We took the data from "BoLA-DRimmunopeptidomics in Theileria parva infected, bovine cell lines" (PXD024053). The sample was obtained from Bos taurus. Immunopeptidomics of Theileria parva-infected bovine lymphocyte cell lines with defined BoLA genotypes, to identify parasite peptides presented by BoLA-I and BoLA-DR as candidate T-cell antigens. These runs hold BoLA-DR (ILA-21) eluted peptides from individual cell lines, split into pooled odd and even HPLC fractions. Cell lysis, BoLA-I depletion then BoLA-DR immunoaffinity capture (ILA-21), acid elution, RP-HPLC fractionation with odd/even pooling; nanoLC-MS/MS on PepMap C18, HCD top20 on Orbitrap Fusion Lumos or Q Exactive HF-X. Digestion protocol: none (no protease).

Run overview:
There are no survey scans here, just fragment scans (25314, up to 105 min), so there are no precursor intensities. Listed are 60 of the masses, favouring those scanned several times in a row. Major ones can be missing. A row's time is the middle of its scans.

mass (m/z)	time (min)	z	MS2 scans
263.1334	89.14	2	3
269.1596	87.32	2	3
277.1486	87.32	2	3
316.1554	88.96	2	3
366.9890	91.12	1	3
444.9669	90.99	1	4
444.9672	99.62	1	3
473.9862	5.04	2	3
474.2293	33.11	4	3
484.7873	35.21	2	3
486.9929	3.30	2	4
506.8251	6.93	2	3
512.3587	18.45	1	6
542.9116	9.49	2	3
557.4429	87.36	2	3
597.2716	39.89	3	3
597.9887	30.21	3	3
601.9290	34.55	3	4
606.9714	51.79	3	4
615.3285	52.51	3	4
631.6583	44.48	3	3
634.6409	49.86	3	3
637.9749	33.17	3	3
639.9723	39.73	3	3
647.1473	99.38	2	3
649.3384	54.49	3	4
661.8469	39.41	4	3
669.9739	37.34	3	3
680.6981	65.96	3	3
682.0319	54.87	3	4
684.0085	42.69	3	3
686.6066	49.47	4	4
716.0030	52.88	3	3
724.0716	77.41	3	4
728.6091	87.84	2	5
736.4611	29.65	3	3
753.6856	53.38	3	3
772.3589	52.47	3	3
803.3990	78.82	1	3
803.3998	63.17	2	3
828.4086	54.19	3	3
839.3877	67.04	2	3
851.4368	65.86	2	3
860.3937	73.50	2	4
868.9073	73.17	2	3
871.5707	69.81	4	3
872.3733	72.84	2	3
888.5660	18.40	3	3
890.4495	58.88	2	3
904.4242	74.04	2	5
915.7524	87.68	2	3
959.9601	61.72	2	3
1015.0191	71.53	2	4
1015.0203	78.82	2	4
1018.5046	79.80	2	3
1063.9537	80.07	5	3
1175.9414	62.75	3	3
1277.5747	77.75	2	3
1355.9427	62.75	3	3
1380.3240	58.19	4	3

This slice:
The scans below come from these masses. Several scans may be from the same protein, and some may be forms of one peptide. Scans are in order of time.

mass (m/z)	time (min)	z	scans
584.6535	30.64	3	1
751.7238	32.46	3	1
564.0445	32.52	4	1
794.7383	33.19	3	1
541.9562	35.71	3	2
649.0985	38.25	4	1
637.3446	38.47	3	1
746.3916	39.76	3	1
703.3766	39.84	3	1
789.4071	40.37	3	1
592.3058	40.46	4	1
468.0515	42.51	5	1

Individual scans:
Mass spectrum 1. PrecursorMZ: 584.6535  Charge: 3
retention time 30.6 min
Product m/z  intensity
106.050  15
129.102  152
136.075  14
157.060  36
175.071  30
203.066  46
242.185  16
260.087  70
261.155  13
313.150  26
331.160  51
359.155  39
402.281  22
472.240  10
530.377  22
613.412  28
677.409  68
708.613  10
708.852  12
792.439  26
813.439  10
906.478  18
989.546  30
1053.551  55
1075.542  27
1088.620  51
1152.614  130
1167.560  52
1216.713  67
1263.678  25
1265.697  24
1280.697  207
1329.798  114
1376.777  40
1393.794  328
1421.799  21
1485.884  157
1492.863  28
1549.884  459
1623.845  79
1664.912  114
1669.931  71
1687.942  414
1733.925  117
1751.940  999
Likeliest peptide: SDGVIKVFNDM(ox)KVRK (very strong, 99%)
From: Cofilin-1 (CFL1, Q5E9F7)
Matched peaks:
ion	m/z
parent	1751.940
y13	1549.884
y11	1393.794
y10	1280.697
y13-64	1485.884
y1-18	129.102
y9	1152.614
y11-64	1329.798
y14	1664.912
b3	260.087
y5	677.409
y10-64	1216.713
y8	1053.551
y9-64	1088.620
a4	331.160
b2	203.066
y11-17	1376.777
b4	359.155
y8-64	989.546
a2	175.071
y5-64	613.412
y12	1492.863
b10	1075.542
y6	792.439
y10-17	1263.678
y4	530.377
y3	402.281
y7	906.478
int IK	242.185
b5	472.240

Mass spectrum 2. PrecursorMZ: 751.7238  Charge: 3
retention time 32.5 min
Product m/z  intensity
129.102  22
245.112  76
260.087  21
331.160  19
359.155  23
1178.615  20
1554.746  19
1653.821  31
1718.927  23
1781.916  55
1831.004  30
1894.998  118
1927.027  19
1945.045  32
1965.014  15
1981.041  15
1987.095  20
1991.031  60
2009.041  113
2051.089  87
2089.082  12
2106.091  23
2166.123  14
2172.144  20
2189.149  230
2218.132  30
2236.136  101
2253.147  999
Against scan 1, this peptide measures about 501.21 Da heavier. Shared peaks include scan 1's b3 and b4. Moved by the same mass: scan 1's y5 to 1178.615 (y10 here), y8 to 1554.746 (y13 here), y9 to 1653.821 (y14 here), y10 to 1781.916 (y15 here), y11 to 1894.998 (y16 here).
Likeliest peptide: SDGVIKVFNDM(ox)KVRKSSTPE (very strong, 99%)
From: Cofilin-1 (CFL1, Q5E9F7)
Matched peaks:
ion	m/z
parent	2253.147
y16	1894.998
b18	2009.041
y18	2051.089
y2	245.112
b18-18	1991.031
y15	1781.916
b18-64	1945.045
y14	1653.821
y16-64	1831.004
b19	2106.091
b4	359.155
b3	260.087
y10	1178.615
y18-64	1987.095
a4	331.160
y13	1554.746
a18	1981.041
y19	2166.123
b19-17	2089.082

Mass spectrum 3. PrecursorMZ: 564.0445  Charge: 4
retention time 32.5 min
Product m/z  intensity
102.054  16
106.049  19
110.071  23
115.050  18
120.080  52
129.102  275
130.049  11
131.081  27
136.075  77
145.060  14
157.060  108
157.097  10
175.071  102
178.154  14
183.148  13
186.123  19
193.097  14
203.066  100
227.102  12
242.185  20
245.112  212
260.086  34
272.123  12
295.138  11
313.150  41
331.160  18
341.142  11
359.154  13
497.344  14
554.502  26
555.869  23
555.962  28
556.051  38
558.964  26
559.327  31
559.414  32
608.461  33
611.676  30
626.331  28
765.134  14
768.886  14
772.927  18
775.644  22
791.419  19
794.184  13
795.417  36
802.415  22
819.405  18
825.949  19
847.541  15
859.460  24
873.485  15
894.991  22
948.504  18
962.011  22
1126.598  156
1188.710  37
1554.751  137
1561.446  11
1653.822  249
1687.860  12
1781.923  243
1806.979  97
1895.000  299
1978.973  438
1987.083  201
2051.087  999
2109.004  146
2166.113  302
Same neutral mass as scan 2, at another charge and at about the same time. Recurring here: that scan's b4, y2, y13, y14, y15, y16, y18 and y19.
Likeliest peptide: SDGVIKVFNDM(ox)KVRKSSTPE (strong, 90%)
From: Cofilin-1 (CFL1, Q5E9F7)
Matched peaks:
ion	m/z
y18	2051.087
y19	2166.113
y16	1895.000
int GV-28	129.102
y14	1653.822
y15	1781.923
y2	245.112
y18-64	1987.083
y13	1554.751
a2	175.071
b2	203.066
F immonium	120.080
b3	260.086
int IK	242.185
a4	331.160
E immonium	102.054
b4	359.154
y2-18	227.102
int DGV	272.123
b4-18	341.142
y1-18	130.049
int GV	157.097

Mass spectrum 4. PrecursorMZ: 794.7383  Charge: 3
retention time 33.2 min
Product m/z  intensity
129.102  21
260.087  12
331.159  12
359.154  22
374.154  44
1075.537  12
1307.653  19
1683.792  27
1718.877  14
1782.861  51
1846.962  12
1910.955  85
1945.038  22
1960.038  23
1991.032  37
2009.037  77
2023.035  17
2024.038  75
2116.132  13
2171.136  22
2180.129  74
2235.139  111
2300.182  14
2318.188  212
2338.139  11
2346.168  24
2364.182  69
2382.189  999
Against scan 2, the neutral mass is about 129.04 Da heavier. The peaks in common include scan 2's b3, b4 and b18. Shifted by that mass: that scan's b19 to 2235.139 (b20 here), y2 to 374.154 (y3 here), y10 to 1307.653 (y11 here), y13 to 1683.792 (y14 here), y14 to 1782.861 (y15 here).
Likeliest peptide: SDGVIKVFNDM(ox)KVRKSSTPEE (strong, 90%)
From: Cofilin-1 (CFL1, Q5E9F7)
Matched peaks:
ion	m/z
parent	2382.189
b20	2235.139
y16	1910.955
b18	2009.037
y17	2024.038
y19	2180.129
y15	1782.861
y3	374.154
b18-18	1991.032
y14	1683.792
y17-64	1960.038
b20-64	2171.136
b4	359.154
b18-64	1945.038
y11	1307.653
y19-64	2116.132
b3	260.087
y16-64	1846.962
a4	331.159
b10	1075.537

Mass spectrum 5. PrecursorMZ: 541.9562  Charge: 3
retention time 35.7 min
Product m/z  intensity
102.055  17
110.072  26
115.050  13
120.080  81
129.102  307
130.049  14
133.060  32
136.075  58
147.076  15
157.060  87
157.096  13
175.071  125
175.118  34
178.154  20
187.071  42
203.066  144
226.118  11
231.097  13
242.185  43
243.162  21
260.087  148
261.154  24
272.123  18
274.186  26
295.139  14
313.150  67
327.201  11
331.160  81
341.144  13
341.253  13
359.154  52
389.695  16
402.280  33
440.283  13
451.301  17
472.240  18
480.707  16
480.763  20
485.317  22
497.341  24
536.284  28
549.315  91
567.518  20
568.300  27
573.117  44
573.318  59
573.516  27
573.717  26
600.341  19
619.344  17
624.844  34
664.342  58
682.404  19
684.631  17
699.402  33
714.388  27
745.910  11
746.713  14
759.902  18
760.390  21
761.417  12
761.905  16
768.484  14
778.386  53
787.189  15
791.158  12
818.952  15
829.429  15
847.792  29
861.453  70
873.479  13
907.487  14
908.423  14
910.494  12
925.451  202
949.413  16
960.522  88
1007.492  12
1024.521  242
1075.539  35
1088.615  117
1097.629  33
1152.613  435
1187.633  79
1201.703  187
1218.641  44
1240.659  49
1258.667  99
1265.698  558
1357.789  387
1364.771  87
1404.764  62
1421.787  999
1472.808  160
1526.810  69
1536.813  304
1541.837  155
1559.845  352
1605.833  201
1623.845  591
Against scan 1, this peptide measures about 128.09 Da lighter. Recurring here: that scan's b2, b3, b4, b5 and b10. Shifted by that mass: scan 1's y3 to 274.186 (y2 here), y4 to 402.280 (y3 here), y5 to 549.315 (y4 here), y6 to 664.342 (y5 here), y7 to 778.386 (y6 here).
Likeliest peptide: SDGVIKVFNDM(ox)KVR (very strong, 99%)
From: Cofilin-1 (CFL1, Q5E9F7)
Matched peaks:
ion	m/z
y12	1421.787
parent	1623.845
y10	1265.698
y9	1152.613
y12-64	1357.789
int GV-28	129.102
y13	1536.813
y8	1024.521
y7	925.451
y10-64	1201.703
y13-64	1472.808
b3	260.087
b2	203.066
a2	175.071
y9-64	1088.615
y4	549.315
y8-64	960.522
y11	1364.771
F immonium	120.080
a4	331.160
y7-64	861.453
y12-17	1404.764
y5	664.342
y6	778.386
b4	359.154
int IK	242.185
b10	1075.539
y1	175.118
y10-17^2	624.844
y3	402.280
b7	699.402
parent-17^3	536.284
y6-64	714.388
y9-17^2	568.300
y2	274.186
y4-64	485.317
b9^2	480.763
y5-64	600.341
int DGV	272.123
y13-18^2	759.902
b5	472.240
y6^2	389.695
y7-17	908.423
b4-18	341.144
int GV	157.096
int VIK	341.253
y8-17	1007.492

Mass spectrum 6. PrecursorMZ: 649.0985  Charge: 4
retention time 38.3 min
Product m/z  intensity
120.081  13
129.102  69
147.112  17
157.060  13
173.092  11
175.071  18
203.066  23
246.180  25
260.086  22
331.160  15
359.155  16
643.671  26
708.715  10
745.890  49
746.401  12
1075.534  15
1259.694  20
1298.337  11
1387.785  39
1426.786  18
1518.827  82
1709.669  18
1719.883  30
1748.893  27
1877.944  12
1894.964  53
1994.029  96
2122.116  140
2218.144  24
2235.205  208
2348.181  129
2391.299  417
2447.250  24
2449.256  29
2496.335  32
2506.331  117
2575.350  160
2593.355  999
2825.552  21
Compared with scan 4, the neutral mass is about 211.17 Da heavier. The peaks in common include scan 4's b3, b4 and b10. Moved by the same mass: scan 4's y11 to 1518.827 (y13 here), y14 to 1894.964 (y16 here), y15 to 1994.029 (y17 here), y16 to 2122.116 (y18 here), y17 to 2235.205 (y19 here).
Likeliest peptide: SDGVIKVFNDMKVRKSSTPEEVK (very strong, 99%)
From: Cofilin-1 (CFL1, Q5E9F7)
Matched peaks:
ion	m/z
parent	2593.355
y21	2391.299
y19	2235.205
y18	2122.116
b21	2348.181
y22	2506.331
y17	1994.029
y13	1518.827
y1-18	129.102
y16	1894.964
y12	1387.785
y2	246.180
b22	2447.250
b2	203.066
b3	260.086
y11	1259.694
a2	175.071
y1	147.112
b4	359.155
b10	1075.534
a4	331.160
F immonium	120.081
y16-17	1877.944

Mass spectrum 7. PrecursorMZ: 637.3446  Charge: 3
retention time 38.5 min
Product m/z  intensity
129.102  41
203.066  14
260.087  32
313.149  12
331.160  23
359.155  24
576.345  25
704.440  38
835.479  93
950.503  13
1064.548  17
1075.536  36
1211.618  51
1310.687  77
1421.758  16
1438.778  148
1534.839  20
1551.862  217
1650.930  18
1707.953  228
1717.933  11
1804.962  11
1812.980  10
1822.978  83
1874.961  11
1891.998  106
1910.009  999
Against scan 6, the neutral mass is about 683.35 Da lighter. Shared peaks include that scan's b2, b3, b4 and b10. Moved by the same mass: that scan's y11 to 576.345 (y5 here), y12 to 704.440 (y6 here), y13 to 835.479 (y7 here), y16 to 1211.618 (y10 here), y17 to 1310.687 (y11 here).
Likeliest peptide: SDGVIKVFNDMKVRKSS (very strong, 99%)
From: Cofilin-1 (CFL1, Q5E9F7)
Matched peaks:
ion	m/z
parent	1910.009
y15	1707.953
y13	1551.862
y12	1438.778
y7	835.479
y16	1822.978
y11	1310.687
y10	1211.618
y6	704.440
b10	1075.536
b3	260.087
y5	576.345
b4	359.155
a4	331.160
y13-17	1534.839
y14	1650.930
y9	1064.548
y12-17	1421.758
b2	203.066
y8	950.503
b16	1804.962
b15	1717.933

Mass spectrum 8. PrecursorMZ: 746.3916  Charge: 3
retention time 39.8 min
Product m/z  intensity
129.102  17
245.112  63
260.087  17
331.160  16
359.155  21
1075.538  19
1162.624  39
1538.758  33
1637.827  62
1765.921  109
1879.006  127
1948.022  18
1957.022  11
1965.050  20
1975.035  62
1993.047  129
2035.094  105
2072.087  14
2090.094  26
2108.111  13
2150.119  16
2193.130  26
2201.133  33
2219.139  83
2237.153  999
Against scan 3, the neutral mass is about 16.00 Da lighter. The peaks in common include that scan's b3, b4 and y2. Moved by the same mass: scan 3's y13 to 1538.758, y14 to 1637.827, y15 to 1765.921, y16 to 1879.006, y18 to 2035.094.
Likeliest peptide: SDGVIKVFNDMKVRKSSTPE (very strong, 99%)
From: Cofilin-1 (CFL1, Q5E9F7)
Matched peaks:
ion	m/z
parent	2237.153
b18	1993.047
y16	1879.006
y15	1765.921
y18	2035.094
y2	245.112
b18-18	1975.035
y14	1637.827
y10	1162.624
y13	1538.758
b19	2090.094
b4	359.155
a18	1965.050
b10	1075.538
b3	260.087
y19	2150.119
a4	331.160
b19-18	2072.087

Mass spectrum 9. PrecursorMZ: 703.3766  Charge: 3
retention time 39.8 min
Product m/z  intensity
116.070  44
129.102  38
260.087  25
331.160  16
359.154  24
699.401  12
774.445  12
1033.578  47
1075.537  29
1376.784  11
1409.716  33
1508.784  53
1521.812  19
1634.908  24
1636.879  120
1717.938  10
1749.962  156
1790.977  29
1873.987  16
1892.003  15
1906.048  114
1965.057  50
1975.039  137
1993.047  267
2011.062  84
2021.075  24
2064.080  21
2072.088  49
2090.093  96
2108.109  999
Compared with scan 8, this peptide measures about 129.05 Da lighter. Recurring here: that scan's b3, b4, b10 and b18. Shifted by that mass: scan 8's y2 to 116.070 (y1 here), y10 to 1033.578 (y9 here), y13 to 1409.716 (y12 here), y14 to 1508.784 (y13 here), y15 to 1636.879 (y14 here).
Likeliest peptide: SDGVIKVFNDMKVRKSSTP (very strong, 99%)
From: Cofilin-1 (CFL1, Q5E9F7)
Matched peaks:
ion	m/z
parent	2108.109
b18	1993.047
y15	1749.962
b18-18	1975.039
y14	1636.879
y17	1906.048
y13	1508.784
a18	1965.057
y9	1033.578
y1	116.070
y12	1409.716
b10	1075.537
b3	260.087
b4	359.154
y18	2021.075
a4	331.160
b17-18	1873.987
b17	1892.003
y7	774.445
b7	699.401
b15	1717.938

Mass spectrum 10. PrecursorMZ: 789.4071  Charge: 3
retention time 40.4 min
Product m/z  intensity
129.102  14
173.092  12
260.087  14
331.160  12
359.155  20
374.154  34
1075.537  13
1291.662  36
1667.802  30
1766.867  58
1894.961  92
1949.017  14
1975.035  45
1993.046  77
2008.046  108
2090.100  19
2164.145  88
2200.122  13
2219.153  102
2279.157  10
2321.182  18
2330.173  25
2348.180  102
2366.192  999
Compared with scan 4, this peptide measures about 15.99 Da lighter. The peaks in common include scan 4's b3, b4, b10 and y3. Moved by the same mass: scan 4's b18 to 1993.046, b20 to 2219.153, y11 to 1291.662, y14 to 1667.802, y15 to 1766.867.
Likeliest peptide: SDGVIKVFNDMKVRKSSTPEE (very strong, 99%)
From: Cofilin-1 (CFL1, Q5E9F7)
Matched peaks:
ion	m/z
parent	2366.192
y17	2008.046
b20	2219.153
y16	1894.961
y19	2164.145
b18	1993.046
y15	1766.867
b18-18	1975.035
y11	1291.662
y3	374.154
y14	1667.802
b4	359.155
b19	2090.100
b3	260.087
b10	1075.537
a4	331.160
y20	2279.157

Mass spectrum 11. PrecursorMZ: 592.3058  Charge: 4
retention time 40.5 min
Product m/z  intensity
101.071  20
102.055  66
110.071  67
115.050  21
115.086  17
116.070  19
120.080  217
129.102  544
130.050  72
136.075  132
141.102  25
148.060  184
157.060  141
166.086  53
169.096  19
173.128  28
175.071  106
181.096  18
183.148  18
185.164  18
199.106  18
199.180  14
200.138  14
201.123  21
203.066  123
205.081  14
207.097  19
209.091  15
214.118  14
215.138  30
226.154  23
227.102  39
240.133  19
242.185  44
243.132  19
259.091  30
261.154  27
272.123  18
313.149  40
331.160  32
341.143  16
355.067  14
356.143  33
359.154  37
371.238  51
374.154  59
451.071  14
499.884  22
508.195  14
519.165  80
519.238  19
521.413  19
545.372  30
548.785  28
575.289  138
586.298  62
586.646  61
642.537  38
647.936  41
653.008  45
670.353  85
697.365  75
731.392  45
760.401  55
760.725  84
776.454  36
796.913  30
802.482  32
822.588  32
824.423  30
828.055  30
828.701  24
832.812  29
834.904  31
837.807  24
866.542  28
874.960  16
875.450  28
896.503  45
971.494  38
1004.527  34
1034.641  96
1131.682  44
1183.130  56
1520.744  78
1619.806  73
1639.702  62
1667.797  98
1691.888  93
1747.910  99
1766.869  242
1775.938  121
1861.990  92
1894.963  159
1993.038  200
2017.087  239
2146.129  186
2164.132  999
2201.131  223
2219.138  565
Same neutral mass as scan 10, at another charge and at about the same time. Shared peaks include that scan's b4, b18, b20, y3, y14, y15, y16 and y19.
Likeliest peptide: SDGVIKVFNDMKVRKSSTPEE (very strong, 99%)
From: Cofilin-1 (CFL1, Q5E9F7)
Matched peaks:
ion	m/z
y19	2164.132
b20	2219.138
y15	1766.869
b20-18	2201.131
F immonium	120.080
b18	1993.038
y19-18	2146.129
y1	148.060
y16	1894.963
b2	203.066
a2	175.071
y14	1667.797
y13	1520.744
b19^3	697.365
y1-18	130.050
E immonium	102.055
y3	374.154
int IK	242.185
int PE	227.102
b4	359.154
y17^2	1004.527
y3-18	356.143
a4	331.160
y2-18	259.091
int TP-18	181.096
int DGV	272.123
int TP	199.106
b4-18	341.143
int PE-18	209.091

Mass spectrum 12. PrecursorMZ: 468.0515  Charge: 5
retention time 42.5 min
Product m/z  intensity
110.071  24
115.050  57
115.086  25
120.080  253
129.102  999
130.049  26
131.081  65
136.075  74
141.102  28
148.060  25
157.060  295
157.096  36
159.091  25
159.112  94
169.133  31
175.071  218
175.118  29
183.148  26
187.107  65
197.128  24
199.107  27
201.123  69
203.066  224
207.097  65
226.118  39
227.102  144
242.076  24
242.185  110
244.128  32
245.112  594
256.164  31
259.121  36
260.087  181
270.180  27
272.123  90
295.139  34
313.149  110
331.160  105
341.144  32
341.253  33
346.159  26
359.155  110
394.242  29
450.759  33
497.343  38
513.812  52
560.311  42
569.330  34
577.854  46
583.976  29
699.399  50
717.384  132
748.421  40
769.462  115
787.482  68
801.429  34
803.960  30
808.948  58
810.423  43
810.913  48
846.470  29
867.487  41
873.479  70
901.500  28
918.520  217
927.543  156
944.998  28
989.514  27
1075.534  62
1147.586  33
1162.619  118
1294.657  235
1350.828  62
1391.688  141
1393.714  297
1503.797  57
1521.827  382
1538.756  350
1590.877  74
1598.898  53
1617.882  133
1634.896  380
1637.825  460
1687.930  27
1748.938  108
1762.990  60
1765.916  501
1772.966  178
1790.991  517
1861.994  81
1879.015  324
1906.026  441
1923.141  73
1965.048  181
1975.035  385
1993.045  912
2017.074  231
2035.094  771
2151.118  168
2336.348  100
Relative to scan 8, this peptide measures about 99.07 Da heavier. The peaks in common include scan 8's y2, y10, y13, y14, y15, y16 and y18. Shifted by that mass: scan 8's b3 to 359.155 (b4 here).
Likeliest peptide: VSDGVIKVFNDMKVRKSSTPE (very strong, 99%)
From: Cofilin-1 (CFL1, Q5E9F7)
Matched peaks:
ion	m/z
y18	2035.094
y2	245.112
y15	1765.916
y14	1637.825
y13	1538.756
y16	1879.015
F immonium	120.080
y18-18	2017.074
int SDG	260.087
y2-18	227.102
y12	1391.688
y10	1162.619
b4	359.155
a4	331.160
a2	159.112
int DGV	272.123
b2	187.107
b7	699.399
int VIK	341.253
b4-18	341.144
int GVI	270.180
y3	346.159
y1-18	130.049
y1	148.060
int SDG-18	242.076

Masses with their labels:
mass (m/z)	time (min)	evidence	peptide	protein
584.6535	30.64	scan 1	SDGVIKVFNDM(ox)KVRK	CFL1
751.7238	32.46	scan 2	SDGVIKVFNDM(ox)KVRKSSTPE	CFL1
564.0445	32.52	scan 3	SDGVIKVFNDM(ox)KVRKSSTPE	CFL1
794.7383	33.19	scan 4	SDGVIKVFNDM(ox)KVRKSSTPEE	CFL1
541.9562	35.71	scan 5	SDGVIKVFNDM(ox)KVR	CFL1
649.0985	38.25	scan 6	SDGVIKVFNDMKVRKSSTPEEVK	CFL1
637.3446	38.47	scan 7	SDGVIKVFNDMKVRKSS	CFL1
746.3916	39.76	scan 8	SDGVIKVFNDMKVRKSSTPE	CFL1
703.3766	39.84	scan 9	SDGVIKVFNDMKVRKSSTP	CFL1
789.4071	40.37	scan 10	SDGVIKVFNDMKVRKSSTPEE	CFL1
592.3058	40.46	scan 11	SDGVIKVFNDMKVRKSSTPEE	CFL1
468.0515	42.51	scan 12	VSDGVIKVFNDMKVRKSSTPE	CFL1

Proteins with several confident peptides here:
- Scans 1, 2, 3, 4, 5, 6, 7, 8, 9, 10, 11 and 12: 8 peptides of Cofilin-1 (CFL1, Q5E9F7). These scans cover residues 7-30 of its 166 residues.